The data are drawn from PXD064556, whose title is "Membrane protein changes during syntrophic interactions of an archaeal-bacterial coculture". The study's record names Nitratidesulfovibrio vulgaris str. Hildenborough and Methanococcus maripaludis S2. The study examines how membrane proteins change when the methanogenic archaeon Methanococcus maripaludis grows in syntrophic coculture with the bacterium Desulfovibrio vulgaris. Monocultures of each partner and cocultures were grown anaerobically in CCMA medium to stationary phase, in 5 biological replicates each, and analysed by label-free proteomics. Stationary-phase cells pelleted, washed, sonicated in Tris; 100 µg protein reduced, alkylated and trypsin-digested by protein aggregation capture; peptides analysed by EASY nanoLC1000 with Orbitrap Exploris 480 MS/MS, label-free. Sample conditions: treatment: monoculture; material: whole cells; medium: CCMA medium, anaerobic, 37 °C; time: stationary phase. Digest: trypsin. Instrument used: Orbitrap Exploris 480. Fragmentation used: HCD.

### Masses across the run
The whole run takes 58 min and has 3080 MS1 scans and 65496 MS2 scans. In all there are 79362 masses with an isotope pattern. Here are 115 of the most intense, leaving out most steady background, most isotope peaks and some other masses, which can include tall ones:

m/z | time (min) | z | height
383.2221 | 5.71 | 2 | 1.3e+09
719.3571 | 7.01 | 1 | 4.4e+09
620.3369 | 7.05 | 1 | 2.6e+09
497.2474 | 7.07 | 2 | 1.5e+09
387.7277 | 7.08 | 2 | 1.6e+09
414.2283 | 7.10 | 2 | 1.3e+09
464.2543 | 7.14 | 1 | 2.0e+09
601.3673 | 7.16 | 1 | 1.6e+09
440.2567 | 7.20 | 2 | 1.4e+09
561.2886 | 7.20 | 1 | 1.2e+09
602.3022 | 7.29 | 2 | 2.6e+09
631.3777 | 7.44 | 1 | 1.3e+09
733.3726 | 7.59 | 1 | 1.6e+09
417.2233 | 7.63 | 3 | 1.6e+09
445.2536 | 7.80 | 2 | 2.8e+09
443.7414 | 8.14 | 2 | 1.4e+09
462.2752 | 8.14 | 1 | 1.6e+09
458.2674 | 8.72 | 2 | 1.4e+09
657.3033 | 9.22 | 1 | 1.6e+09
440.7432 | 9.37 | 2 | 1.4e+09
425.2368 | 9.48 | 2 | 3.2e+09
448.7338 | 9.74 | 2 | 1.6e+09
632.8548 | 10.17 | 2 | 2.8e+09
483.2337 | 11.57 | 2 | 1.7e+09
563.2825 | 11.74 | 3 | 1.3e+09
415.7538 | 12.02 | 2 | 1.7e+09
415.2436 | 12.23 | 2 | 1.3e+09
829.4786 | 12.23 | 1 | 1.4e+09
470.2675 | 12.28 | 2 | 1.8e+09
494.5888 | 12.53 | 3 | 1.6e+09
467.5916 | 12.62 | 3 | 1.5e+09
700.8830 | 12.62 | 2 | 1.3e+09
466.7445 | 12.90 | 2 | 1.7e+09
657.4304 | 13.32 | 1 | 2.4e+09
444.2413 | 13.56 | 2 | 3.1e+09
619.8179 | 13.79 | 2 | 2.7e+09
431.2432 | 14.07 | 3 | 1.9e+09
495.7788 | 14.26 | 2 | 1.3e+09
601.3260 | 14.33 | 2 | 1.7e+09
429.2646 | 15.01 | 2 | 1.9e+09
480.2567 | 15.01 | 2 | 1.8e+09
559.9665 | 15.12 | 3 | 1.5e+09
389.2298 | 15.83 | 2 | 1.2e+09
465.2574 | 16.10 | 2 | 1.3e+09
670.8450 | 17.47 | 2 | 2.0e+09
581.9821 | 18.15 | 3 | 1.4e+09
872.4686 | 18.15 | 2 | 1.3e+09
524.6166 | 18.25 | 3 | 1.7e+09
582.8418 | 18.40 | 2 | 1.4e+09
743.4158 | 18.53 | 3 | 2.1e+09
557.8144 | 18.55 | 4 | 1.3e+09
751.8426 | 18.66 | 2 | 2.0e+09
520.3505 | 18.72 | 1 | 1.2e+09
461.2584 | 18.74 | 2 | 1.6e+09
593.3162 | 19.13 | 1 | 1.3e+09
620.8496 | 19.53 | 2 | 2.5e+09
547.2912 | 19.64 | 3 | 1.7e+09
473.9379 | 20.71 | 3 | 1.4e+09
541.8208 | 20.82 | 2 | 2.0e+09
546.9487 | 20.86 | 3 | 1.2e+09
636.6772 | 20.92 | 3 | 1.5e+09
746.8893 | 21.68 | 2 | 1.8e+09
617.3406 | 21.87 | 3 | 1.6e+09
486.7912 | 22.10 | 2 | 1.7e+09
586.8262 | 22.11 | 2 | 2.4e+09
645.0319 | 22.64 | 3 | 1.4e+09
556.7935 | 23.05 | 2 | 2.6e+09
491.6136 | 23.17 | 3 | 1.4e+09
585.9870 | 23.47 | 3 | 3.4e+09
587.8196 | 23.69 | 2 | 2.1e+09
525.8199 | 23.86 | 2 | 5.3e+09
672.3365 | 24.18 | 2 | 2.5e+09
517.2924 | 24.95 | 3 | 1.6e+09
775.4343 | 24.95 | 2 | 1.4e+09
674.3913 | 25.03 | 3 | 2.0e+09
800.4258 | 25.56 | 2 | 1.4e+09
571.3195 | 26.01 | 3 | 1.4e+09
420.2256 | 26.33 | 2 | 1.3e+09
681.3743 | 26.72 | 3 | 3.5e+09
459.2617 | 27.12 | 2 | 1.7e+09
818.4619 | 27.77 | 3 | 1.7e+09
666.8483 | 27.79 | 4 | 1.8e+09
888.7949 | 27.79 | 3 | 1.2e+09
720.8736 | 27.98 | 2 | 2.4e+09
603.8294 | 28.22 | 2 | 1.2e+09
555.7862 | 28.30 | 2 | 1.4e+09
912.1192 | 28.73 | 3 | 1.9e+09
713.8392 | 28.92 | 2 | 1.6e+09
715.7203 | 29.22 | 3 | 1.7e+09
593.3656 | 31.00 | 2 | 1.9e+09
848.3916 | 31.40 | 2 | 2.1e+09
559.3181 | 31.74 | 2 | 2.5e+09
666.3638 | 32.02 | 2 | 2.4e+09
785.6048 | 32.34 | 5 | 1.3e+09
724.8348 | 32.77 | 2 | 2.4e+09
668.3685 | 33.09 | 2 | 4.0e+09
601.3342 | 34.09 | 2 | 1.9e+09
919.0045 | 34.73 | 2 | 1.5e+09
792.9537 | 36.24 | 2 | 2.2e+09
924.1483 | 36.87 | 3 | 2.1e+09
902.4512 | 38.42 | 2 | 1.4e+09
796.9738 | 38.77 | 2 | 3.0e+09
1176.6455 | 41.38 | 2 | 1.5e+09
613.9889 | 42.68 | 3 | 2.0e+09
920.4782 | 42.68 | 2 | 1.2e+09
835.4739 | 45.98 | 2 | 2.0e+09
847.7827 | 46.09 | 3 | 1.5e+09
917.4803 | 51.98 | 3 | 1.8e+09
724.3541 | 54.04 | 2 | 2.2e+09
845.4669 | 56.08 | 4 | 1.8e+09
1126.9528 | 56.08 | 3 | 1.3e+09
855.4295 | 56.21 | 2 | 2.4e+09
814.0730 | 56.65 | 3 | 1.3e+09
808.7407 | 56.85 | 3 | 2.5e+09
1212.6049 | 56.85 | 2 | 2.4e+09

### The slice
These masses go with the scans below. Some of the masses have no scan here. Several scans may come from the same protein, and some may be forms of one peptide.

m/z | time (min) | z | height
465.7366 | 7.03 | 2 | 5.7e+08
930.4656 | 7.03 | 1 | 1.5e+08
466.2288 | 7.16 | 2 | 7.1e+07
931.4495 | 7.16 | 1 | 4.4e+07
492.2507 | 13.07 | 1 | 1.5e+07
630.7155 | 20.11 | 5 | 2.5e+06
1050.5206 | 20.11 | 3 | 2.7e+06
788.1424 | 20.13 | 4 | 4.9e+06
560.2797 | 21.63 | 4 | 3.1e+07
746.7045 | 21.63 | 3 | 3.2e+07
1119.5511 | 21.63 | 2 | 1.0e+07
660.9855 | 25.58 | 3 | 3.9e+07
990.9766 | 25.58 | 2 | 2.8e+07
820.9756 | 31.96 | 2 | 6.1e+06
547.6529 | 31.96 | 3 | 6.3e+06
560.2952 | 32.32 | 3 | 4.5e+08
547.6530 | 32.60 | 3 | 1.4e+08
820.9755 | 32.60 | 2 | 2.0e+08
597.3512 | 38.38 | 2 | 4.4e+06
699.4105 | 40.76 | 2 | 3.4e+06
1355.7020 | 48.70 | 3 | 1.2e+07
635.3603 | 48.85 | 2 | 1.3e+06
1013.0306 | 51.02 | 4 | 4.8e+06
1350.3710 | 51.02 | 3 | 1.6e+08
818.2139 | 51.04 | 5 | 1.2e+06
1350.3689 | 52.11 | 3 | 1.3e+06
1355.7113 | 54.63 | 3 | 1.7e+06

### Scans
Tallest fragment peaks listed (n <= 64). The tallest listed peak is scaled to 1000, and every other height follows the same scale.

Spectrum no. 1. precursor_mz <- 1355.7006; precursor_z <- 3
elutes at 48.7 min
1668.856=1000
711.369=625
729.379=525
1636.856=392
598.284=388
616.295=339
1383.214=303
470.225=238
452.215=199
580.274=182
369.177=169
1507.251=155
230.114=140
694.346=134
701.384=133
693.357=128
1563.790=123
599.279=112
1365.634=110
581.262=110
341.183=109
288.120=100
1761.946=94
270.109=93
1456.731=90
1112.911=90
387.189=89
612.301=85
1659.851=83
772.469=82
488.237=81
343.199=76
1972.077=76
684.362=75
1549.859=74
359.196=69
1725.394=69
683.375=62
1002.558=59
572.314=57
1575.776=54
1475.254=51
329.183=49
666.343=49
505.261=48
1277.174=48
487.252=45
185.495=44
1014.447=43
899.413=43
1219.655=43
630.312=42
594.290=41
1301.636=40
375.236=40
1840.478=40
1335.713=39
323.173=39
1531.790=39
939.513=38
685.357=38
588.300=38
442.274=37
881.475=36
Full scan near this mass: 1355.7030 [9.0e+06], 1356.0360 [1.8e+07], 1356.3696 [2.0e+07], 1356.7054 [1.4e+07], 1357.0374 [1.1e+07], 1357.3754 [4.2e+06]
Identified fragments:
* 230.114 = internal-TQ
* 270.109 = b3-H2O
* 288.120 = b3
* 329.183 = internal-VTQ
* 343.199 = internal-TQI
* 359.196 = a4
* 369.177 = b4-H2O
* 375.236 = y3
* 387.189 = b4
* 470.225 = b5-H2O
* 488.237 = b5
* 572.314 = internal-PILTM[+15.9949]
* 588.300 = a6
* 598.284 = b6-H2O
* 616.295 = b6
* 701.384 = a7
* 711.369 = b7-H2O
* 729.379 = b7
* 772.469 = y7
* 881.475 = y16 2+
* 939.513 = b9
* 1002.558 = y9
* 1219.655 = y22 2+
* 1277.174 = y23 2+
* 1383.214 = y25 2+
* 1456.731 = y26 2+
* 1475.254 = y27-CH4SO 2+
* 1507.251 = y27 2+
* 1531.790 = y28-CH4SO 2+
* 1549.859 = y14
* 1563.790 = y28 2+
* 1636.856 = y30-CH4SO 2+
* 1659.851 = y30-H2O 2+
* 1668.856 = y30 2+
* 1725.394 = y31 2+
* 1761.946 = y16
* 1972.077 = y18
Interpretation: EGTVTQIPILTM[+15.9949]PDDDITHPIPDLTGYITEGQIVLSR
Est. probability: 99%
Protein: A-type ATP synthase subunit B (atpB, Q6LYE6)

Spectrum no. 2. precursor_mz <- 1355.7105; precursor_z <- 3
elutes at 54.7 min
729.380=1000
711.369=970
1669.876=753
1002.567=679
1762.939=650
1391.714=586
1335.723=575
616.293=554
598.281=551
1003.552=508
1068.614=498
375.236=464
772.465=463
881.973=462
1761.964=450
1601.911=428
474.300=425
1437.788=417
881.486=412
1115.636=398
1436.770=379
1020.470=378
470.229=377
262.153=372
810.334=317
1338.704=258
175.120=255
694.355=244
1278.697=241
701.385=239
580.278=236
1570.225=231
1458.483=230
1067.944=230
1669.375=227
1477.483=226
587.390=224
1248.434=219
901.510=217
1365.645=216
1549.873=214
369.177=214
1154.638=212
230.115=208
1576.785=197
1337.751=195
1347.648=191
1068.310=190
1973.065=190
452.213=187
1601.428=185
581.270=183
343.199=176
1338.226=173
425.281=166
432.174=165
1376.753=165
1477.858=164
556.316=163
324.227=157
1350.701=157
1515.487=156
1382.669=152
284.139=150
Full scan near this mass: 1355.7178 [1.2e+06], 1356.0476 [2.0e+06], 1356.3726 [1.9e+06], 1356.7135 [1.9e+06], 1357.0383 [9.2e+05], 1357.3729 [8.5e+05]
Same precursor as scan 1, but 6 min later. Recurring here: scan 1's b6, b7, y3, y7, y9, y14, y16 and y16 2+.
Identified fragments:
* 175.120 = y1
* 230.115 = internal-TQ
* 262.153 = y2
* 324.227 = internal-IPI
* 343.199 = internal-TQI
* 369.177 = b4-H2O
* 375.236 = y3
* 470.229 = b5-H2O
* 474.300 = y4
* 587.390 = y5
* 598.281 = b6-H2O
* 616.293 = b6
* 701.385 = a7
* 711.369 = b7-H2O
* 729.380 = b7
* 772.465 = y7
* 881.486 = y16 2+
* 901.510 = y8
* 1002.567 = y9
* 1115.636 = y10
* 1278.697 = y11
* 1335.723 = y12
* 1436.770 = y13
* 1549.873 = y14
* 1761.964 = y16
Interpretation: EGTVTQIPILTM[+15.9949]PDDDITHPIPDLTGYITEGQIVLSR
Est. probability: 90%
Protein: A-type ATP synthase subunit B (atpB, Q6LYE6)

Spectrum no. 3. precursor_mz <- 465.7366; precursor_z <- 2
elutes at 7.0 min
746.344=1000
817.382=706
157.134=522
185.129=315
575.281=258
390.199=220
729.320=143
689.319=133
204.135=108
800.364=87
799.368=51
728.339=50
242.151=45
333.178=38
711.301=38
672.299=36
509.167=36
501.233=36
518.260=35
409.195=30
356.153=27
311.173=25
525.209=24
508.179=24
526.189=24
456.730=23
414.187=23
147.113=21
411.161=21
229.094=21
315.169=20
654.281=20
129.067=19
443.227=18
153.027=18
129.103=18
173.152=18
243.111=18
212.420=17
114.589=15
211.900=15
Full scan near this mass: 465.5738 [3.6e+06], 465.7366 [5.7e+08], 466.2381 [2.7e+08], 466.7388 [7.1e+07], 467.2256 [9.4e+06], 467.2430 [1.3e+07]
Identified fragments:
* 129.067 = internal-AG
* 129.103 = y1-H2O
* 147.113 = y1
* 157.134 = a2
* 185.129 = b2
* 204.135 = y2
* 229.094 = internal-GNG
* 242.151 = b3
* 243.111 = internal-AGN
* 315.169 = y3-H2O
* 333.178 = y3
* 390.199 = y4
* 409.195 = y9 2+
* 456.730 = p-H2O 2+
* 501.233 = y5-NH3
* 518.260 = y5
* 575.281 = y6
* 672.299 = y7-NH3
* 689.319 = y7
* 728.339 = y8-H2O
* 729.320 = y8-NH3
* 746.344 = y8
* 799.368 = y9-H2O
* 817.382 = y9
Interpretation: LAGNGQGEGK
Est. probability: 99%
Protein: A-type ATP synthase subunit B (atpB, Q6LYE6)

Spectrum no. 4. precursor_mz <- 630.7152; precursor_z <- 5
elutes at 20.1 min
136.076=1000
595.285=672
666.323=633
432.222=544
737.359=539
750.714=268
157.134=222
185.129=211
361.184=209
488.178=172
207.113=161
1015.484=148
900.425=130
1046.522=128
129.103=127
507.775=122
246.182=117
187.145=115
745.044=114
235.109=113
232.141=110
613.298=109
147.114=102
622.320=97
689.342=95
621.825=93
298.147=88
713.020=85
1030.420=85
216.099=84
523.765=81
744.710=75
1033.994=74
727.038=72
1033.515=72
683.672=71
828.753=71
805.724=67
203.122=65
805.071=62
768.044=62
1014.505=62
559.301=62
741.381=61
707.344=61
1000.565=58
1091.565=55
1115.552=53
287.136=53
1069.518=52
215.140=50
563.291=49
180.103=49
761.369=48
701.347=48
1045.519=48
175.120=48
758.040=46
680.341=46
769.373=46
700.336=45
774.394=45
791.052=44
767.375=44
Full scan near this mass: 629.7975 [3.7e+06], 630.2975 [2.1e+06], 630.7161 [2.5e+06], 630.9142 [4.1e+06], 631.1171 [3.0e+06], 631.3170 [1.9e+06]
Identified fragments:
* 136.076 = immonium Y
* 157.134 = a2
* 175.120 = y1
* 185.129 = b2
* 207.113 = internal-AY-CO
* 216.099 = internal-SQ
* 232.141 = y2
* 235.109 = internal-AY
* 287.136 = internal-SQA
* 298.147 = y5 2+
* 361.184 = y3
* 432.222 = y4
* 595.285 = y5
* 666.323 = y6
* 700.336 = b14 2+
* 713.020 = y19 3+
* 727.038 = b21 3+
* 737.359 = y7
* 750.714 = b22 3+
* 805.071 = b23 3+
* 828.753 = b24 3+
* 900.425 = y8
Interpretation: LAGNGQGEGKTRDDHSKVISQAYAAYAEGR
Est. probability: 90%
Protein: A-type ATP synthase subunit B (atpB, Q6LYE6)

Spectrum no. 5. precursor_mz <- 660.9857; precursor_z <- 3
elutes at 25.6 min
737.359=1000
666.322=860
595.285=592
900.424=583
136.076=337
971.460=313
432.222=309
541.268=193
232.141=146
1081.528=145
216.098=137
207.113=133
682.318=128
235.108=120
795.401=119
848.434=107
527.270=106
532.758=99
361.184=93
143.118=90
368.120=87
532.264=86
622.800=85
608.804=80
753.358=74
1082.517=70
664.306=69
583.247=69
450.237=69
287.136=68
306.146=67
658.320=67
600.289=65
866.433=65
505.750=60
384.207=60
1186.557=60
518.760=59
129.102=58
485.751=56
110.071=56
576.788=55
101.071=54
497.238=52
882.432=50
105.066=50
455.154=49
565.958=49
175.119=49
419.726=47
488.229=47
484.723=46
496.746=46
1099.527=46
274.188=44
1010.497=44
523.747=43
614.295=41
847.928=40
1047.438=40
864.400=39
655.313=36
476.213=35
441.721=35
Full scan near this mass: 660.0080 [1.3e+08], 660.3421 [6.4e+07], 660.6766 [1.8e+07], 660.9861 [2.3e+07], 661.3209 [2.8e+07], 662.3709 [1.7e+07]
Relative to scan 4, this peptide measures about 1168.60 Da lighter. The peaks in common include scan 4's y1, y2, y3, y4, y5, y6, y7 and y8.
Identified fragments:
* 101.071 = immonium Q
* 110.071 = immonium H
* 136.076 = immonium Y
* 175.119 = y1
* 207.113 = internal-AY-CO
* 216.098 = internal-SQ
* 232.141 = y2
* 235.108 = internal-AY
* 287.136 = internal-SQA
* 306.146 = internal-AYA
* 361.184 = y3
* 368.120 = b3
* 432.222 = y4
* 441.721 = b8 2+
* 455.154 = b4
* 496.746 = b9-H2O 2+
* 497.238 = b9-NH3 2+
* 505.750 = b9 2+
* 532.264 = b10-H2O 2+
* 532.758 = b10-NH3 2+
* 541.268 = b10 2+
* 583.247 = b5
* 595.285 = y5
* 622.800 = b11 2+
* 655.313 = p-NH3 3+
* 658.320 = b12 2+
* 664.306 = b6-H2O
* 666.322 = y6
* 682.318 = b6
* 737.359 = y7
* 795.401 = b7
* 882.432 = b8
* 900.424 = y8
* 971.460 = y9
* 1010.497 = b9
* 1081.528 = b10
* 1099.527 = y10
* 1186.557 = y11
Interpretation: DDHSKVISQAYAAYAEGR
Est. probability: 99%
Protein: A-type ATP synthase subunit B (atpB, Q6LYE6)

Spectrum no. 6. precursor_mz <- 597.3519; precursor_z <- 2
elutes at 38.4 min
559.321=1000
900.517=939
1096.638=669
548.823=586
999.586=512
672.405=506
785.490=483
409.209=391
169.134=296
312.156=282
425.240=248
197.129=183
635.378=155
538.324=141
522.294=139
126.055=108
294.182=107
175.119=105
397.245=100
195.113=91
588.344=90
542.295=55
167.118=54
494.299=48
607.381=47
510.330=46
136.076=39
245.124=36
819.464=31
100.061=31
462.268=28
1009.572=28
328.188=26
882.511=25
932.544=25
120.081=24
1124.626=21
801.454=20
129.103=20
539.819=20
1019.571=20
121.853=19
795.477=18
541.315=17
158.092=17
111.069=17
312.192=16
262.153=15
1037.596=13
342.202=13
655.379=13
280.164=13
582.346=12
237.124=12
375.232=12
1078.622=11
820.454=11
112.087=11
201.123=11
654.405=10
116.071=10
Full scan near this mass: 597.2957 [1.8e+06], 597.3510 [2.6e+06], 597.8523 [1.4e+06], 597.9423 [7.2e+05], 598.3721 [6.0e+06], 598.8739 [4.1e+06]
Identified fragments:
* 112.087 = immonium R-NH3
* 158.092 = y1-NH3
* 167.118 = a2
* 169.134 = internal-PV-CO
* 175.119 = y1
* 195.113 = b2
* 197.129 = internal-PV
* 201.123 = internal-SL
* 245.124 = y2-NH3
* 262.153 = y2
* 280.164 = y5 2+
* 294.182 = b3
* 312.156 = internal-PVD
* 328.188 = internal-VDI
* 342.202 = internal-DIL
* 375.232 = y3
* 409.209 = b4
* 425.240 = internal-PVDI
* 462.268 = y4
* 494.299 = a5
* 522.294 = b5
* 538.324 = internal-PVDIL
* 539.819 = y10-H2O 2+
* 541.315 = y5-H2O
* 542.295 = y5-NH3
* 548.823 = y10 2+
* 559.321 = y5
* 588.344 = p-H2O 2+
* 607.381 = a6
* 635.378 = b6
* 655.379 = y6-NH3
* 672.405 = y6
* 785.490 = y7
* 801.454 = b8-H2O
* 819.464 = b8
* 882.511 = y8-H2O
* 900.517 = y8
* 932.544 = b9
* 999.586 = y9
* 1019.571 = b10
* 1078.622 = y10-H2O
* 1096.638 = y10
Interpretation: PPVDILPSLSR
Est. probability: 99%
Protein: A-type ATP synthase subunit B (atpB, Q6LYE6)

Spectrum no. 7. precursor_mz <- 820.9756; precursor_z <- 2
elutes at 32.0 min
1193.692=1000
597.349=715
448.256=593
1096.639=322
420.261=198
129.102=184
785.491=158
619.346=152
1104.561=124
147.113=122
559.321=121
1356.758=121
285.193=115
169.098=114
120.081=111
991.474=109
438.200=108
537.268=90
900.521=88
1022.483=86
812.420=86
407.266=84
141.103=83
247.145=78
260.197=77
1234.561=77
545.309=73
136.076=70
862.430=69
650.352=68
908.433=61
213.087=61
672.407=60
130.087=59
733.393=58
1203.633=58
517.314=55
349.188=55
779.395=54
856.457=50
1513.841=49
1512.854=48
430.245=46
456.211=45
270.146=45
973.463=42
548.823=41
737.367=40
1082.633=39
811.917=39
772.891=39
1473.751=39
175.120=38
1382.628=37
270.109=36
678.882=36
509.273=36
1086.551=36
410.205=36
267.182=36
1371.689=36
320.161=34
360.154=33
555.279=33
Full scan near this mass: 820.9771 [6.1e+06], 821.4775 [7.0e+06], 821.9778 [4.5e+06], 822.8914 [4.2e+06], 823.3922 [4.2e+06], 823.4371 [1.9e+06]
Compared with scan 6, the neutral mass is about 447.25 Da heavier. Recurring here: that scan's y1, y5, y6, y7, y8, y10 and y10 2+. Shifted by that mass: that scan's b4 to 856.457 (b8 here), b6 to 1082.633 (b10 here).
Identified fragments:
* 136.076 = immonium Y
* 169.098 = b2-NH3
* 175.120 = y1
* 267.182 = b3-H2O
* 285.193 = b3
* 320.161 = internal-GVY
* 420.261 = a4
* 430.245 = b4-H2O
* 448.256 = b4
* 517.314 = a5
* 545.309 = b5
* 548.823 = y10 2+
* 559.321 = y5
* 597.349 = y11 2+
* 672.407 = y6
* 678.882 = y12 2+
* 785.491 = y7
* 856.457 = b8
* 900.521 = y8
* 1082.633 = b10
* 1096.639 = y10
* 1193.692 = y11
* 1356.758 = y12
* 1512.854 = y14
Interpretation: KGVYPPVDILPSLSR
Est. probability: 99%
Protein: A-type ATP synthase subunit B (atpB, Q6LYE6)

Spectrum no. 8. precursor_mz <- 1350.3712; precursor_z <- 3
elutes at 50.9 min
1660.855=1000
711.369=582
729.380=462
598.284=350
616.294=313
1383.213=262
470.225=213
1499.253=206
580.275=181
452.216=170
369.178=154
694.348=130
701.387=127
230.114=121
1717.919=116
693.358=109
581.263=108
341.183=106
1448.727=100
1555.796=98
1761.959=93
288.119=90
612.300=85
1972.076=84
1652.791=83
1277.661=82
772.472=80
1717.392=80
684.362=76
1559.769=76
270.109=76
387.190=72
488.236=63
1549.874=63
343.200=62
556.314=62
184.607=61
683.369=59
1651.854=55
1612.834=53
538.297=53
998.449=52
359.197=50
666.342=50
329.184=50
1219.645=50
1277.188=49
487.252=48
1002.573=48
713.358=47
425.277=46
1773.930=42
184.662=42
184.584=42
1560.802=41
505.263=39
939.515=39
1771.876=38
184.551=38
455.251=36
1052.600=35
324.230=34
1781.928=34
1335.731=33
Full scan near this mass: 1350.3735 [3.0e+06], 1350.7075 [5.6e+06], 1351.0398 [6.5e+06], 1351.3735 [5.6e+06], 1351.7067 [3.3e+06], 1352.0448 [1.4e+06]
Compared with scan 1, this peptide measures about 15.99 Da lighter. Recurring here: that scan's b9, y7, y9, y14, y16, y18, y22 2+ and y25 2+. Moved by the same mass, divided by the ion's charge: scan 1's y26 2+ to 1448.727, y27 2+ to 1499.253, y28 2+ to 1555.796, y30 2+ to 1660.855, y31 2+ to 1717.392.
Identified fragments:
* 230.114 = internal-TQ
* 270.109 = b3-H2O
* 288.119 = b3
* 324.230 = internal-IPI
* 329.184 = internal-VTQ
* 343.200 = internal-TQI
* 369.178 = b4-H2O
* 387.190 = b4
* 425.277 = internal-PILT
* 470.225 = b5-H2O
* 488.236 = b5
* 556.314 = internal-PILTM
* 598.284 = b6-H2O
* 616.294 = b6
* 701.387 = a7
* 711.369 = b7-H2O
* 729.380 = b7
* 772.472 = y7
* 939.515 = b9
* 1002.573 = y9
* 1052.600 = b10
* 1219.645 = y22 2+
* 1335.731 = y12
* 1383.213 = y25 2+
* 1448.727 = y26 2+
* 1499.253 = y27 2+
* 1549.874 = y14
* 1555.796 = y28 2+
* 1651.854 = y30-H2O 2+
* 1660.855 = y30 2+
* 1717.392 = y31 2+
* 1761.959 = y16
* 1972.076 = y18
Interpretation: EGTVTQIPILTMPDDDITHPIPDLTGYITEGQIVLSR
Est. probability: 90%
Protein: A-type ATP synthase subunit B (atpB, Q6LYE6)

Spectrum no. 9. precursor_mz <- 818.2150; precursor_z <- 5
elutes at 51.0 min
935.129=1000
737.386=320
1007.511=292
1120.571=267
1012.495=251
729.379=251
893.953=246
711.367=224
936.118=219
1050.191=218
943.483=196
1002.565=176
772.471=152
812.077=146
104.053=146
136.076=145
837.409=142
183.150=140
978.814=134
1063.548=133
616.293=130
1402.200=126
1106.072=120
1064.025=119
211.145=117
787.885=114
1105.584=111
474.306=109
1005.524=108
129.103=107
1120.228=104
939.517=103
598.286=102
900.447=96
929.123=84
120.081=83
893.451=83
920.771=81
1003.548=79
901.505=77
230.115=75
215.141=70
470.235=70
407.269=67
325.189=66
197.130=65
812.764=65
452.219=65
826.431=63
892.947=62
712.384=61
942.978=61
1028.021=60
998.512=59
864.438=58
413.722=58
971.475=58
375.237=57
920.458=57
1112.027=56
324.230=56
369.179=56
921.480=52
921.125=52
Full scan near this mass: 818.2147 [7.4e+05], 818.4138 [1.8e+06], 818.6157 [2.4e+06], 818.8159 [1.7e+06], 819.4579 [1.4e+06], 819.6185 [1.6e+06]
Identified fragments:
* 104.053 = immonium M
* 136.076 = immonium Y
* 183.150 = internal-IP-CO
* 197.130 = internal-LT-H2O
* 211.145 = internal-IP
* 215.141 = internal-LT
* 230.115 = internal-TQ
* 324.230 = internal-IPI
* 369.179 = b4-H2O
* 375.237 = y3
* 474.306 = y4
* 598.286 = b6-H2O
* 616.293 = b6
* 711.367 = b7-H2O
* 729.379 = b7
* 772.471 = y7
* 826.431 = b8
* 864.438 = y23 3+
* 900.447 = y16 2+
* 901.505 = y8
* 935.129 = y25 3+
* 939.517 = b9
* 978.814 = y26 3+
* 1002.565 = y9
* 1005.524 = y18 2+
* 1012.495 = y27 3+
* 1050.191 = y28 3+
* 1120.228 = y30 3+
* 1120.571 = y30 3+ isotope
* 1402.200 = y25 2+
Interpretation: EGTVTQIPILTMPDDDITHPIPDLTGYITEGQIVLSR with a calcium ion in place of two protons (+37.947 Da); the site is not settled
Est. probability: 40%
Next best: something else (prob. 60%)
Protein: A-type ATP synthase subunit B (atpB, Q6LYE6), if the peptide is right

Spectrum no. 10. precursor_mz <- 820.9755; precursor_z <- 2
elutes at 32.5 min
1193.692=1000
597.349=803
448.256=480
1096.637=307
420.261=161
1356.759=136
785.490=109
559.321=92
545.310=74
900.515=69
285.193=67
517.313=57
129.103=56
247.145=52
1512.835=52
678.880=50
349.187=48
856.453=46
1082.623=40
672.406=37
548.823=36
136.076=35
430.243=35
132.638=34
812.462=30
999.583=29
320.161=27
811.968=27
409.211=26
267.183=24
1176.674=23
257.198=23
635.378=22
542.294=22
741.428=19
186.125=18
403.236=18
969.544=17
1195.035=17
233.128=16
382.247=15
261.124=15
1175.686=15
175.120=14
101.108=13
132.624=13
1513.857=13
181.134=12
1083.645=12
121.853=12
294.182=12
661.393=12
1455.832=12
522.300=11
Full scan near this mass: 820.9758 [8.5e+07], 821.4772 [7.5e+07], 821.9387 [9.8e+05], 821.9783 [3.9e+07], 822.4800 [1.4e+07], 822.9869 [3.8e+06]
The same precursor as scan 7. The peaks in common include that scan's y8, y10, y10 2+, y11, y11 2+, y12, y12 2+ and y14.
Identified fragments:
* 101.108 = a1
* 136.076 = immonium Y
* 175.120 = y1
* 186.125 = b2
* 233.128 = internal-YP-CO
* 257.198 = a3
* 261.124 = internal-YP
* 267.183 = b3-H2O
* 285.193 = b3
* 294.182 = internal-PPV
* 320.161 = internal-GVY
* 409.211 = internal-PPVD
* 420.261 = a4
* 430.243 = b4-H2O
* 448.256 = b4
* 517.313 = a5
* 542.294 = y5-NH3
* 545.310 = b5
* 548.823 = y10 2+
* 559.321 = y5
* 597.349 = y11 2+
* 635.378 = internal-PPVDIL
* 672.406 = y6
* 678.880 = y12 2+
* 741.428 = b7
* 785.490 = y7
* 811.968 = p-H2O 2+
* 812.462 = p-NH3 2+
* 856.453 = b8
* 900.515 = y8
* 969.544 = b9
* 999.583 = y9
* 1082.623 = b10
* 1096.637 = y10
* 1175.686 = y11-H2O
* 1176.674 = y11-NH3
* 1193.692 = y11
* 1356.759 = y12
* 1455.832 = y13
* 1512.835 = y14
Interpretation: KGVYPPVDILPSLSR
Est. probability: 99%
Protein: A-type ATP synthase subunit B (atpB, Q6LYE6)

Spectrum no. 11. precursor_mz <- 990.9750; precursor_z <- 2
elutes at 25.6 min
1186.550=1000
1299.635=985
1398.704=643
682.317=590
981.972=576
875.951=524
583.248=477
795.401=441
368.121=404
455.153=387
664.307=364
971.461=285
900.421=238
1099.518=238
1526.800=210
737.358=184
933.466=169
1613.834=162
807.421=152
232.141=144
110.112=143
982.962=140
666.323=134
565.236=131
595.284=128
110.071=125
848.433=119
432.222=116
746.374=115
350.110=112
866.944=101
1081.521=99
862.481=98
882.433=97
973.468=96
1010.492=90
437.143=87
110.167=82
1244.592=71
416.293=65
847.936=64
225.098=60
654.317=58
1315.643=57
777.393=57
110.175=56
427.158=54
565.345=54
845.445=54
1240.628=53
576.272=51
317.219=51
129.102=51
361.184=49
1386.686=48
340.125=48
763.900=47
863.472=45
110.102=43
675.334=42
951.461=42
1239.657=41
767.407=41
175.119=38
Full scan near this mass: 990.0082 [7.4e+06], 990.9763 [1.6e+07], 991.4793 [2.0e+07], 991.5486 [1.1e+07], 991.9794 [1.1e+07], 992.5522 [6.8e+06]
Same neutral mass as scan 5, at another charge and at about the same time. The peaks in common include scan 5's y4, y5, y6, y7, y8, y9, y10 and y11.
Identified fragments:
* 110.071 = immonium H
* 175.119 = y1
* 225.098 = internal-HS
* 232.141 = y2
* 340.125 = a3
* 350.110 = b3-H2O
* 361.184 = y3
* 368.121 = b3
* 427.158 = a4
* 432.222 = y4
* 437.143 = b4-H2O
* 455.153 = b4
* 565.236 = b5-H2O
* 583.248 = b5
* 595.284 = y5
* 664.307 = b6-H2O
* 666.323 = y6
* 682.317 = b6
* 737.358 = y7
* 763.900 = y14 2+
* 767.407 = a7
* 777.393 = b7-H2O
* 795.401 = b7
* 807.421 = y15 2+
* 866.944 = y16-H2O 2+
* 875.951 = y16 2+
* 882.433 = b8
* 900.421 = y8
* 933.466 = y17 2+
* 971.461 = y9
* 981.972 = p-H2O 2+
* 1010.492 = b9
* 1081.521 = b10
* 1099.518 = y10
* 1186.550 = y11
* 1244.592 = b11
* 1299.635 = y12
* 1398.704 = y13
* 1526.800 = y14
* 1613.834 = y15
Interpretation: DDHSKVISQAYAAYAEGR
Est. probability: 99%
Protein: A-type ATP synthase subunit B (atpB, Q6LYE6)

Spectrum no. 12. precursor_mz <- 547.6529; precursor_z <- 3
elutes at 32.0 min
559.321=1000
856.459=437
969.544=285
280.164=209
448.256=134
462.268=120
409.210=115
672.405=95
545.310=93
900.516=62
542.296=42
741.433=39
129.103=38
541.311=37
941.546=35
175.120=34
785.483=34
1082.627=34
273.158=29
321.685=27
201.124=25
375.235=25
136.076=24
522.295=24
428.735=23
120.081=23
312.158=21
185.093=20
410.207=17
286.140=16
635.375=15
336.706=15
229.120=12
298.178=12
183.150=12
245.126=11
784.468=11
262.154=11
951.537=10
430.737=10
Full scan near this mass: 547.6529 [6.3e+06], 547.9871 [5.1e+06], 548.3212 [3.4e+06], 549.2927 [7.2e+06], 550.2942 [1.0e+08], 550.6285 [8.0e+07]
The same neutral mass as scan 7, in a different charge state and at about the same time. The peaks in common include that scan's b5, b8, b10, y1, y5, y6, y7 and y8.
Identified fragments:
* 136.076 = immonium Y
* 175.120 = y1
* 185.093 = internal-PS
* 201.124 = internal-SL
* 229.120 = internal-DI
* 245.126 = y2-NH3
* 262.154 = y2
* 273.158 = b5 2+
* 280.164 = y5 2+
* 298.178 = internal-LPS
* 312.158 = internal-PVD
* 321.685 = b6 2+
* 336.706 = y6 2+
* 375.235 = y3
* 409.210 = internal-PPVD
* 428.735 = b8 2+
* 448.256 = b4
* 462.268 = y4
* 522.295 = internal-PPVDI
* 541.311 = y5-H2O
* 542.296 = y5-NH3
* 545.310 = b5
* 559.321 = y5
* 635.375 = internal-PPVDIL
* 672.405 = y6
* 741.433 = b7
* 785.483 = y7
* 856.459 = b8
* 900.516 = y8
* 941.546 = a9
* 951.537 = b9-H2O
* 969.544 = b9
* 1082.627 = b10
Interpretation: KGVYPPVDILPSLSR
Est. probability: 99%
Protein: A-type ATP synthase subunit B (atpB, Q6LYE6)

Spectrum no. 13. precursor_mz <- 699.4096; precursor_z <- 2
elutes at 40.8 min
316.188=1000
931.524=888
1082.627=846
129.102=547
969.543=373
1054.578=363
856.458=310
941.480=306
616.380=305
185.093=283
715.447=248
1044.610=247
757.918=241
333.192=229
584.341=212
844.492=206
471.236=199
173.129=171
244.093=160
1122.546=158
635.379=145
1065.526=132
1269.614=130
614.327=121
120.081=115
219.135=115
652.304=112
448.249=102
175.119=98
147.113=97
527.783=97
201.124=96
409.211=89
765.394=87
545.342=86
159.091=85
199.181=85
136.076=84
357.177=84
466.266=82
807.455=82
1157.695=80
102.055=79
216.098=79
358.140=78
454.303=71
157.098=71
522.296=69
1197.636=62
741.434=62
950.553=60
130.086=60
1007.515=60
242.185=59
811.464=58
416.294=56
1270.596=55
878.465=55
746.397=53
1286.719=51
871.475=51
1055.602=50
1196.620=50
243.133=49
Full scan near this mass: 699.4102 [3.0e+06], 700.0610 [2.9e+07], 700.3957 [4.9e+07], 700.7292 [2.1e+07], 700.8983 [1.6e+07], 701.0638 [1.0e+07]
Relative to scan 10, the neutral mass is about 243.13 Da lighter. Recurring here: that scan's b7, b8, b9 and b10. Moved by the same mass: that scan's y5 to 316.188 (y3 here), y11 to 950.553 (y9 here).
Identified fragments:
* 136.076 = immonium Y
* 201.124 = y2-H2O
* 219.135 = y2
* 316.188 = y3
* 409.211 = internal-PPVD
* 522.296 = internal-PPVDI
* 635.379 = internal-PPVDIL
* 741.434 = b7
* 856.458 = b8
* 950.553 = y9
* 969.543 = b9
* 1082.627 = b10
Interpretation: KGVYPPVDILPSL
Est. probability: 99%
Protein: A-type ATP synthase subunit B (atpB, Q6LYE6)

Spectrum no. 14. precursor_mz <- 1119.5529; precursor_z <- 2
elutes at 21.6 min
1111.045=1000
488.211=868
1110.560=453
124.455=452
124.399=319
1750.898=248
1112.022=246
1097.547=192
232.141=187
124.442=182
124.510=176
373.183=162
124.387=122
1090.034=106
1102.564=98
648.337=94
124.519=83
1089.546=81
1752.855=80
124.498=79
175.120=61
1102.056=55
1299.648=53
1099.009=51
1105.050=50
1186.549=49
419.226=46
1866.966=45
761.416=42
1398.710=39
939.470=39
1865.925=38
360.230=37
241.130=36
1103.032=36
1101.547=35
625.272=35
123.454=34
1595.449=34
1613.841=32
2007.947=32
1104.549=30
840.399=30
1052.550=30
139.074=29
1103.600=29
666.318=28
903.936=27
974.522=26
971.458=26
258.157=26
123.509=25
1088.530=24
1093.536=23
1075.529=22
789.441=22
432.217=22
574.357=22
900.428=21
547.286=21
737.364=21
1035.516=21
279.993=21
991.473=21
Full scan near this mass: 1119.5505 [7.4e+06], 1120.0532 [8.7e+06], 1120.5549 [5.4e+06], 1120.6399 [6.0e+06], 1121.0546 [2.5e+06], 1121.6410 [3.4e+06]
Relative to scan 11, the neutral mass is about 257.16 Da heavier. The peaks in common include that scan's y6, y7, y8, y9, y11, y12, y13 and y15. Moved by the same mass: that scan's b3 to 625.272 (b5 here), b5 to 840.399 (b7 here), b6 to 939.470 (b8 here), b7 to 1052.550 (b9 here).
Identified fragments:
* 175.120 = y1
* 232.141 = y2
* 241.130 = b2-NH3
* 258.157 = b2
* 373.183 = b3
* 432.217 = y4
* 488.211 = b4
* 625.272 = b5
* 666.318 = y6
* 737.364 = y7
* 840.399 = b7
* 900.428 = y8
* 903.936 = b16 2+
* 939.470 = b8
* 971.458 = y9
* 1035.516 = b9-NH3
* 1052.550 = b9
* 1110.560 = p-H2O 2+
* 1111.045 = p-NH3 2+
* 1186.549 = y11
* 1299.648 = y12
* 1398.710 = y13
* 1613.841 = y15
* 1750.898 = y16
* 1865.925 = y17
Interpretation: TRDDHSKVISQAYAAYAEGR
Est. probability: 99%
Protein: A-type ATP synthase subunit B (atpB, Q6LYE6)

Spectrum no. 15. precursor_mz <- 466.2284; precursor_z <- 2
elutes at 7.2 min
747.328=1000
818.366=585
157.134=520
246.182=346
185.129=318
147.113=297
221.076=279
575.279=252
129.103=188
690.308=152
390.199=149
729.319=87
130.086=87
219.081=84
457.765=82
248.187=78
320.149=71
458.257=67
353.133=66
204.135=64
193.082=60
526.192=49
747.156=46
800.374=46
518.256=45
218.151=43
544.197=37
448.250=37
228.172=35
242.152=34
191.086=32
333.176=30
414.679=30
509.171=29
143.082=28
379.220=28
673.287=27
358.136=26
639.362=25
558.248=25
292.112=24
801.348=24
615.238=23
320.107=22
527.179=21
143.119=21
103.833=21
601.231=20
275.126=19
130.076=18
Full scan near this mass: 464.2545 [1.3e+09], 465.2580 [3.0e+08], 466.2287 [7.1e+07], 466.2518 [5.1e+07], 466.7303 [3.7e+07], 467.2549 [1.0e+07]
Relative to scan 3, the neutral mass is about 0.98 Da heavier. Recurring here: that scan's b2, b3, y1, y2, y3, y4, y5 and y6. Shifted by that mass: that scan's y7 to 690.308, y8 to 747.328, y9 to 818.366.
Identified fragments:
* 129.103 = y1-H2O
* 130.086 = y1-NH3
* 147.113 = y1
* 157.134 = a2
* 185.129 = b2
* 204.135 = y2
* 242.152 = b3
* 333.176 = y3
* 358.136 = internal-GN[+0.9840]GQ
* 390.199 = y4
* 518.256 = y5
* 558.248 = y6-NH3
* 575.279 = y6
* 673.287 = y7-NH3
* 690.308 = y7
* 729.319 = y8-H2O
* 747.328 = y8
* 818.366 = y9
Interpretation: LAGN[+0.9840]GQGEGK
Est. probability: 99%
Protein: A-type ATP synthase subunit B (atpB, Q6LYE6)

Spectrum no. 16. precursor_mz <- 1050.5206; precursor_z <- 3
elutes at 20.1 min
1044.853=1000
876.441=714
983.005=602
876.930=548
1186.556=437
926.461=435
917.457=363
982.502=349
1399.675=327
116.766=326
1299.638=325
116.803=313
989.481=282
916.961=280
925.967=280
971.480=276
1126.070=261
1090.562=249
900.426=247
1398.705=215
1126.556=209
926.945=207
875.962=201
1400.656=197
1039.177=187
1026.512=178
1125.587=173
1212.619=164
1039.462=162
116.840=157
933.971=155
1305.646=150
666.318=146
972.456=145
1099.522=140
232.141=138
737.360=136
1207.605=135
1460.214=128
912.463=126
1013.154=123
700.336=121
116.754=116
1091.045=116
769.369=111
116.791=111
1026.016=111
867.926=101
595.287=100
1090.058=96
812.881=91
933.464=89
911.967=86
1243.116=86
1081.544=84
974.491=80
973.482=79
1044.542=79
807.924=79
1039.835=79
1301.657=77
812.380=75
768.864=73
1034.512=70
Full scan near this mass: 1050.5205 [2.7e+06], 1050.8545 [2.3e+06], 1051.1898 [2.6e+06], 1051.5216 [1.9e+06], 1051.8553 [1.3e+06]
Same neutral mass as scan 4, at another charge and at about the same time. The peaks in common include that scan's b14 2+, y2, y5, y6, y7 and y8.
Identified fragments:
* 232.141 = y2
* 595.287 = y5
* 666.318 = y6
* 700.336 = b14 2+
* 737.360 = y7
* 768.864 = b15 2+
* 769.369 = b15 2+ isotope
* 812.380 = b16 2+
* 812.881 = b16 2+ isotope
* 867.926 = b17-NH3 2+
* 875.962 = y16 2+
* 876.441 = b17 2+
* 900.426 = y8
* 912.463 = b10
* 916.961 = b18-H2O 2+
* 917.457 = b18-NH3 2+
* 925.967 = b18 2+
* 926.461 = b18 2+ isotope
* 933.464 = y17 2+
* 933.971 = y17 2+ isotope
* 971.480 = y9
* 973.482 = b19-H2O 2+
* 982.502 = b19 2+
* 983.005 = b19 2+ isotope
* 1026.016 = b20 2+
* 1026.512 = b20 2+ isotope
* 1044.853 = p-NH3 3+
* 1081.544 = b21-NH3 2+
* 1090.058 = b21 2+
* 1099.522 = y10
* 1125.587 = b22 2+
* 1186.556 = y11
* 1299.638 = y12
* 1398.705 = y13
* 1399.675 = b14
Interpretation: LAGNGQGEGKTRDDHSKVISQAYAAYAEGR
Est. probability: 99%
Protein: A-type ATP synthase subunit B (atpB, Q6LYE6)

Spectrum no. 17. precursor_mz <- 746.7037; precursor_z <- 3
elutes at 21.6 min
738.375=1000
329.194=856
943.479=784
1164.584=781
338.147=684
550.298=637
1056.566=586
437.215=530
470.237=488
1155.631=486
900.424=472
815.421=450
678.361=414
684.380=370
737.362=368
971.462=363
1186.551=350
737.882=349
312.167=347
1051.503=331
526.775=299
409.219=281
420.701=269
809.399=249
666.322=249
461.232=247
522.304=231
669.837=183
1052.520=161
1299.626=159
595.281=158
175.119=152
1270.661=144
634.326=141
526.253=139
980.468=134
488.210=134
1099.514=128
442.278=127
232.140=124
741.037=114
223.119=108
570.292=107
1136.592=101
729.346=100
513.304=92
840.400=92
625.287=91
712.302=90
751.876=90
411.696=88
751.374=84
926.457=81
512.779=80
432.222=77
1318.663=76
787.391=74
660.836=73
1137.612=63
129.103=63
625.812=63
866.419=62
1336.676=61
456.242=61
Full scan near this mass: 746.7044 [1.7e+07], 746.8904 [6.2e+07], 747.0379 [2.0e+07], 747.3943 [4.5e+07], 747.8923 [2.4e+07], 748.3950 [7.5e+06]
Same neutral mass as scan 14, in a different charge state and at about the same time. Recurring here: that scan's y2, y4, y6, y7, y8, y9, y11 and y12.
Identified fragments:
* 175.119 = y1
* 232.140 = y2
* 411.696 = b7-H2O 2+
* 420.701 = b7 2+
* 432.222 = y4
* 461.232 = b8-H2O 2+
* 470.237 = b8 2+
* 488.210 = b4
* 526.775 = b9 2+
* 570.292 = b10 2+
* 595.281 = y5
* 625.812 = b11-NH3 2+
* 634.326 = b11 2+
* 660.836 = b12-H2O 2+
* 666.322 = y6
* 669.837 = b12 2+
* 712.302 = b6
* 737.362 = y7
* 741.037 = p-NH3 3+
* 751.374 = b13 2+
* 751.876 = b13 2+ isotope
* 840.400 = b7
* 900.424 = y8
* 971.462 = y9
* 1099.514 = y10
* 1186.551 = y11
* 1299.626 = y12
Interpretation: TRDDHSKVISQAYAAYAEGR
Est. probability: 99%
Protein: A-type ATP synthase subunit B (atpB, Q6LYE6)

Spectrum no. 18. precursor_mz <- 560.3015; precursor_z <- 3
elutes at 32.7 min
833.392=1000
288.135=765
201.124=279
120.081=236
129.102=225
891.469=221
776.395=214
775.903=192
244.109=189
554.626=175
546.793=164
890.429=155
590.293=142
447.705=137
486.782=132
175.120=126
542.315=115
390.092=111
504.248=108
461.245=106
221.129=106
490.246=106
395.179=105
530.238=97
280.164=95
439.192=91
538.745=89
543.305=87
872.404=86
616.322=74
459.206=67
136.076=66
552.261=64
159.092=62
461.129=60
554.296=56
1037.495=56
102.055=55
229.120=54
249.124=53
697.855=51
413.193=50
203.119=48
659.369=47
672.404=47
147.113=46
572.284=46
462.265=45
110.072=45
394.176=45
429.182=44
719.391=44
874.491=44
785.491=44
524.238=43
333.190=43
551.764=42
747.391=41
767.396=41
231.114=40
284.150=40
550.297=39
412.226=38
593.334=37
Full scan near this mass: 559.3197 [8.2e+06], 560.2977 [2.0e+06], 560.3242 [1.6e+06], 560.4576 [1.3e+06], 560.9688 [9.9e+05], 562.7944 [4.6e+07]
Against scan 12, this peptide measures about 37.95 Da heavier. Recurring here: scan 12's y1, y4, y5 2+, y6 and y7. Moved by the same mass, divided by the ion's charge: that scan's b8 2+ to 447.705.
Identified fragments:
* 136.076 = immonium Y
* 175.120 = y1
* 280.164 = y5 2+
* 439.192 = b8-NH3 2+
* 447.705 = b8 2+
* 462.265 = y4
* 504.248 = b9 2+
* 554.296 = p-H2O 3+
* 554.626 = p-NH3 3+
* 616.322 = y11 2+
* 672.404 = y6
* 697.855 = y12 2+
* 747.391 = y13 2+
* 775.903 = y14 2+
* 785.491 = y7
Interpretation: KGVYPPVDILPSLSR, carrying a calcium ion in place of two protons (+37.947 Da) at an undetermined site
Est. probability: 90%
Protein: A-type ATP synthase subunit B (atpB, Q6LYE6)

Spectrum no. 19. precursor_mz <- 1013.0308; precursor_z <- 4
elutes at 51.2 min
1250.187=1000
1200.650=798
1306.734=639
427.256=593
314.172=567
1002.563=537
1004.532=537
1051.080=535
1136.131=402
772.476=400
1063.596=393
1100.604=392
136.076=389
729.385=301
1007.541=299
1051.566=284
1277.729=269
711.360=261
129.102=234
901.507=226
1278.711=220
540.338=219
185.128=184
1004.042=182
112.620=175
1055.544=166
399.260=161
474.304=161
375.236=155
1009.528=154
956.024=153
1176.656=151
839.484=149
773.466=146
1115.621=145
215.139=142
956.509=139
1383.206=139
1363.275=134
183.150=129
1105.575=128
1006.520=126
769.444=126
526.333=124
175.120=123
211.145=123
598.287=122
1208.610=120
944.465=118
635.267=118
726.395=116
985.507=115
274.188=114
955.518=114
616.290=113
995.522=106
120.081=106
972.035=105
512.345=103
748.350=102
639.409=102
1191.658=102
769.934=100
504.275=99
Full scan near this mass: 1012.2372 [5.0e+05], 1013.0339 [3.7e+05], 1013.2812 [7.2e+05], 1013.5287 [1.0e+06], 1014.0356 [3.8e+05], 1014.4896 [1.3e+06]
Same neutral mass as scan 8, at another charge and at about the same time. The peaks in common include that scan's b6, b7, y7, y9 and y25 2+.
Identified fragments:
* 136.076 = immonium Y
* 175.120 = y1
* 375.236 = y3
* 474.304 = y4
* 598.287 = b6-H2O
* 616.290 = b6
* 711.360 = b7-H2O
* 729.385 = b7
* 772.476 = y7
* 901.507 = y8
* 1002.563 = y9
* 1105.575 = y20 2+
* 1115.621 = y10
* 1278.711 = y11
* 1383.206 = y25 2+
Interpretation: EGTVTQIPILTMPDDDITHPIPDLTGYITEGQIVLSR
Est. probability: 90%
Protein: A-type ATP synthase subunit B (atpB, Q6LYE6)
Another precursor seems to contribute: LAEIIVEAVSAVVDDEGKVDKDLIKIEK, charge 3, m/z 1013.57; its peaks: b2 185.128, b3 314.172, b4 427.256, b5 540.338, b6 639.409, b8 839.484

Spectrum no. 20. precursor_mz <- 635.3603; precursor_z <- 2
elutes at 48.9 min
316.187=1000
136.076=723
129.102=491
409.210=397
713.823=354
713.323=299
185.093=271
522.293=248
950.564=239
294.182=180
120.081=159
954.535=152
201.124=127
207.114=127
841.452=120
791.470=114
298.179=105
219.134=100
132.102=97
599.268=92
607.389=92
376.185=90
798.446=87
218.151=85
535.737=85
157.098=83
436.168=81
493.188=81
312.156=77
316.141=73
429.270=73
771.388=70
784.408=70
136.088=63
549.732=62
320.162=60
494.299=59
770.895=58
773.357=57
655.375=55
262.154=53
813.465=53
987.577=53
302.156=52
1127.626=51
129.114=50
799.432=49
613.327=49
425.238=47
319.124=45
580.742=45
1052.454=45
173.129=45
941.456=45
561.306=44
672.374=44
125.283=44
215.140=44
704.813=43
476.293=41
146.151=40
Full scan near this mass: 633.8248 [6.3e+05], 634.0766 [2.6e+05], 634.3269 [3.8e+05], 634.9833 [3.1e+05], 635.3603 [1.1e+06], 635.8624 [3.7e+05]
Against scan 13, this peptide measures about 128.10 Da lighter. Shared peaks include scan 13's y2, y3 and y9. Shifted by that mass: scan 13's b7 to 613.327 (b6 here), b9 to 841.452 (b8 here), b10 to 954.535 (b9 here).
Identified fragments:
* 129.102 = a2
* 132.102 = y1
* 136.076 = immonium Y
* 157.098 = b2
* 185.093 = internal-PS
* 201.124 = y2-H2O
* 219.134 = y2
* 294.182 = internal-PPV
* 298.179 = y3-H2O
* 302.156 = b3-H2O
* 312.156 = internal-PVD
* 316.187 = y3
* 320.162 = b3
* 409.210 = internal-PPVD
* 425.238 = internal-PVDI
* 429.270 = y4
* 522.293 = internal-PPVDI
* 613.327 = b6
* 841.452 = b8
* 950.564 = y9
* 954.535 = b9
Interpretation: GVYPPVDILPSL
Est. probability: 99%
Protein: A-type ATP synthase subunit B (atpB, Q6LYE6)

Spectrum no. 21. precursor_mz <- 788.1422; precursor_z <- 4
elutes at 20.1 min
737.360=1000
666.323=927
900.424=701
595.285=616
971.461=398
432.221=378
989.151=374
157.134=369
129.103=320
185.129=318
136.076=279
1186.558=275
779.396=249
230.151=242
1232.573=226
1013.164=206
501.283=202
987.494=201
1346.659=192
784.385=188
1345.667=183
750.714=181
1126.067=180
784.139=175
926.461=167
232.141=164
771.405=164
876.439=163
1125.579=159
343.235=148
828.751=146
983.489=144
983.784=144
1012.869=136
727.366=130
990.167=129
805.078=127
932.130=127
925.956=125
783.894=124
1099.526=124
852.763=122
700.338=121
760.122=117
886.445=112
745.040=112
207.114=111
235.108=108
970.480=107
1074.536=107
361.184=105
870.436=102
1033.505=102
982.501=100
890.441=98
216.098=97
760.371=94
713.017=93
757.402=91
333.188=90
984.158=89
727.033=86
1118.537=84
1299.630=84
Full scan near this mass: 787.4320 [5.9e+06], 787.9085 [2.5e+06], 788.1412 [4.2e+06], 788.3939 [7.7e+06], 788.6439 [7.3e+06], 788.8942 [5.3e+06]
Same neutral mass as scan 4, in a different charge state and at about the same time. The peaks in common include scan 4's y2, y3, y4, y5, y6, y7, y8 and y19 3+.
Identified fragments:
* 136.076 = immonium Y
* 157.134 = a2
* 185.129 = b2
* 207.114 = internal-AY-CO
* 216.098 = internal-SQ
* 232.141 = y2
* 235.108 = internal-AY
* 361.184 = y3
* 432.221 = y4
* 595.285 = y5
* 666.323 = y6
* 700.338 = b14 2+
* 713.017 = y19 3+
* 727.033 = b21 3+
* 727.366 = b21 3+ isotope
* 737.360 = y7
* 750.714 = b22 3+
* 783.894 = p-NH3 4+
* 784.139 = p-NH3 4+ isotope
* 784.385 = p-NH3 4+ 2nd isotope
* 805.078 = b23 3+
* 828.751 = b24 3+
* 870.436 = y24 3+
* 876.439 = b17 2+
* 900.424 = y8
* 925.956 = b18 2+
* 926.461 = b18 2+ isotope
* 932.130 = y26 3+
* 971.461 = y9
* 982.501 = b19 2+
* 989.151 = y28 3+
* 1099.526 = y10
* 1125.579 = b22 2+
* 1186.558 = y11
* 1299.630 = y12
Interpretation: LAGNGQGEGKTRDDHSKVISQAYAAYAEGR
Est. probability: 99%
Protein: A-type ATP synthase subunit B (atpB, Q6LYE6)
Another precursor seems to contribute: TKINMTEANAPAWK, charge 2, m/z 787.90; its peaks: b2 230.151, b3 343.235, y4 501.283, y7 757.402, y8 886.445, y9 987.494, b10 1074.536, y10 1118.537, y11 1232.573, y12 1345.667

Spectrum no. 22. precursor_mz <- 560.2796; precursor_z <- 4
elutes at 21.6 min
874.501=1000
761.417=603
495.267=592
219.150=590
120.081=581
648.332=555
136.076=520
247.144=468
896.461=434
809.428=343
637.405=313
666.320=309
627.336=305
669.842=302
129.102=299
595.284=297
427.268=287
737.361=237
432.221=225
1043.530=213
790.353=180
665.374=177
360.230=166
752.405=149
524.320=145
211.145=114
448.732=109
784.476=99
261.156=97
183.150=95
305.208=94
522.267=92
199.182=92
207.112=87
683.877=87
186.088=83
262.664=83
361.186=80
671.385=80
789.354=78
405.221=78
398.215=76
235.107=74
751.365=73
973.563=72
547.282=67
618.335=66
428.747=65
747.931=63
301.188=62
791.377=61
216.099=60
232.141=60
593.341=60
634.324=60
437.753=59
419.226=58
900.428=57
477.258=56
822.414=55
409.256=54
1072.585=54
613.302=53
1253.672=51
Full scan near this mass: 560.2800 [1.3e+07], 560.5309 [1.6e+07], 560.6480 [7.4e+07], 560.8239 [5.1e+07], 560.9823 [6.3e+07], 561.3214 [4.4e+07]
The same neutral mass as scan 17, at another charge and at about the same time. Shared peaks include scan 17's b12 2+, b13 2+, y2, y4, y5, y6, y7 and y8.
Identified fragments:
* 136.076 = immonium Y
* 232.141 = y2
* 361.186 = y3
* 432.221 = y4
* 595.284 = y5
* 634.324 = b11 2+
* 666.320 = y6
* 669.842 = b12 2+
* 737.361 = y7
* 751.365 = b13 2+
* 822.414 = b15 2+
* 900.428 = y8
Interpretation: TRDDHSKVISQAYAAYAEGR
Est. probability: 90%
Protein: A-type ATP synthase subunit B (atpB, Q6LYE6)
Another precursor seems to contribute: GQKIPIFSGSGLPHNK, charge 3, m/z 560.65; its peaks: b2 186.088, y2 261.156, y3 398.215, b4 427.268, y4 495.267, b5 524.320, b6 637.405, y6 665.374, y7 752.405, b7 784.476, y8 809.428, y9 896.461, y10 1043.530, b11 1072.585, y12 1253.672

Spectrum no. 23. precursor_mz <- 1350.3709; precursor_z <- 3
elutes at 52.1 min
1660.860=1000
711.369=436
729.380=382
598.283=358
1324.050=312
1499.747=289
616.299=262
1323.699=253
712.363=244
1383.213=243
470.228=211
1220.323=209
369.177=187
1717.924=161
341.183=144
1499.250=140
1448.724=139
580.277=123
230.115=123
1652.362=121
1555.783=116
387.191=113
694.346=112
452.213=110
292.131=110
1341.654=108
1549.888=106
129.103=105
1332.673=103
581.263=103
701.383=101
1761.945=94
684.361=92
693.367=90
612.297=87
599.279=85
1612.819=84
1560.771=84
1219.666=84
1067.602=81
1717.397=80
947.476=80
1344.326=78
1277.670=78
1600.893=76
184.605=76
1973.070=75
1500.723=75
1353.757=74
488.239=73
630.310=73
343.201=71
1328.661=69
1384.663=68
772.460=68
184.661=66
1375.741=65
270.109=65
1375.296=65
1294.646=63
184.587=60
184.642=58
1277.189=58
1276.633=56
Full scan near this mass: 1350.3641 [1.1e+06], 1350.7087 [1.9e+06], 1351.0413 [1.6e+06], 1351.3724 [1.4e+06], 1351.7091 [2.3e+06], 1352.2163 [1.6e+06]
Same precursor as scan 8. Recurring here: scan 8's y16, y22 2+, y25 2+, y26 2+, y27 2+, y28 2+, y30 2+ and y31 2+.
Identified fragments:
* 230.115 = internal-TQ
* 270.109 = b3-H2O
* 343.201 = internal-TQI
* 369.177 = b4-H2O
* 387.191 = b4
* 470.228 = b5-H2O
* 488.239 = b5
* 598.283 = b6-H2O
* 599.279 = b6-NH3
* 616.299 = b6
* 701.383 = a7
* 711.369 = b7-H2O
* 712.363 = b7-NH3
* 729.380 = b7
* 772.460 = y7
* 1219.666 = y22 2+
* 1383.213 = y25 2+
* 1448.724 = y26 2+
* 1499.250 = y27 2+
* 1499.747 = y27 2+ isotope
* 1549.888 = y14
* 1555.783 = y28 2+
* 1652.362 = y30-NH3 2+
* 1660.860 = y30 2+
* 1717.397 = y31 2+
* 1761.945 = y16
Interpretation: EGTVTQIPILTMPDDDITHPIPDLTGYITEGQIVLSR
Est. probability: 90%
Protein: A-type ATP synthase subunit B (atpB, Q6LYE6)

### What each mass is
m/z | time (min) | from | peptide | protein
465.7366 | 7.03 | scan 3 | LAGNGQGEGK | atpB
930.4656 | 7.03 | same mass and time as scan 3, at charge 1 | LAGNGQGEGK | atpB
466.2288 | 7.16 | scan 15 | LAGN[+0.9840]GQGEGK | atpB
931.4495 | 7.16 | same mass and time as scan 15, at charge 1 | LAGN[+0.9840]GQGEGK | atpB
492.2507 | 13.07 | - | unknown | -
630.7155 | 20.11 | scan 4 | LAGNGQGEGKTRDDHSKVISQAYAAYAEGR | atpB
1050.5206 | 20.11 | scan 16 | LAGNGQGEGKTRDDHSKVISQAYAAYAEGR | atpB
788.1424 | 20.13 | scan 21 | LAGNGQGEGKTRDDHSKVISQAYAAYAEGR | atpB
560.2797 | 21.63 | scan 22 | TRDDHSKVISQAYAAYAEGR | atpB
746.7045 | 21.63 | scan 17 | TRDDHSKVISQAYAAYAEGR | atpB
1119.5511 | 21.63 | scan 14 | TRDDHSKVISQAYAAYAEGR | atpB
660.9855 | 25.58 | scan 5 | DDHSKVISQAYAAYAEGR | atpB
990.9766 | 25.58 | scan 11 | DDHSKVISQAYAAYAEGR | atpB
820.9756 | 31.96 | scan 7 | KGVYPPVDILPSLSR | atpB
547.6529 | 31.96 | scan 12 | KGVYPPVDILPSLSR | atpB
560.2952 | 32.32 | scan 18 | KGVYPPVDILPSLSR with a calcium ion in place of two protons (+37.947 Da) (unlocalised) | atpB
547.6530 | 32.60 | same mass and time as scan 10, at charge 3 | KGVYPPVDILPSLSR | atpB
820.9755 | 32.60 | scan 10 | KGVYPPVDILPSLSR | atpB
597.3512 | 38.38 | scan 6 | PPVDILPSLSR | atpB
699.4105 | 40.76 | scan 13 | KGVYPPVDILPSL | atpB
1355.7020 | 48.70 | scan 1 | EGTVTQIPILTM[+15.9949]PDDDITHPIPDLTGYITEGQIVLSR | atpB
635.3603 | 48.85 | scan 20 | GVYPPVDILPSL | atpB
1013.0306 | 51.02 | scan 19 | EGTVTQIPILTMPDDDITHPIPDLTGYITEGQIVLSR | atpB
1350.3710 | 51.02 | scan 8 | EGTVTQIPILTMPDDDITHPIPDLTGYITEGQIVLSR | atpB
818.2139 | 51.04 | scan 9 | EGTVTQIPILTMPDDDITHPIPDLTGYITEGQIVLSR + a calcium ion in place of two protons (+37.947 Da) (site open) (only a guess) | atpB, if the peptide is right
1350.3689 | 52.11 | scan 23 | EGTVTQIPILTMPDDDITHPIPDLTGYITEGQIVLSR | atpB
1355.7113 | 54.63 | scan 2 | EGTVTQIPILTM[+15.9949]PDDDITHPIPDLTGYITEGQIVLSR | atpB

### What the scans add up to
- Scans 1, 2, 3, 4, 5, 6, 7, 8, 10, 11, 12, 13, 14, 15, 16, 17, 18, 19, 20, 21, 22 and 23: 9 peptides of A-type ATP synthase subunit B (atpB, Q6LYE6). These scans cover residues 300-336 and 341-385 of its 462 residues. Scan 9 may belong here too.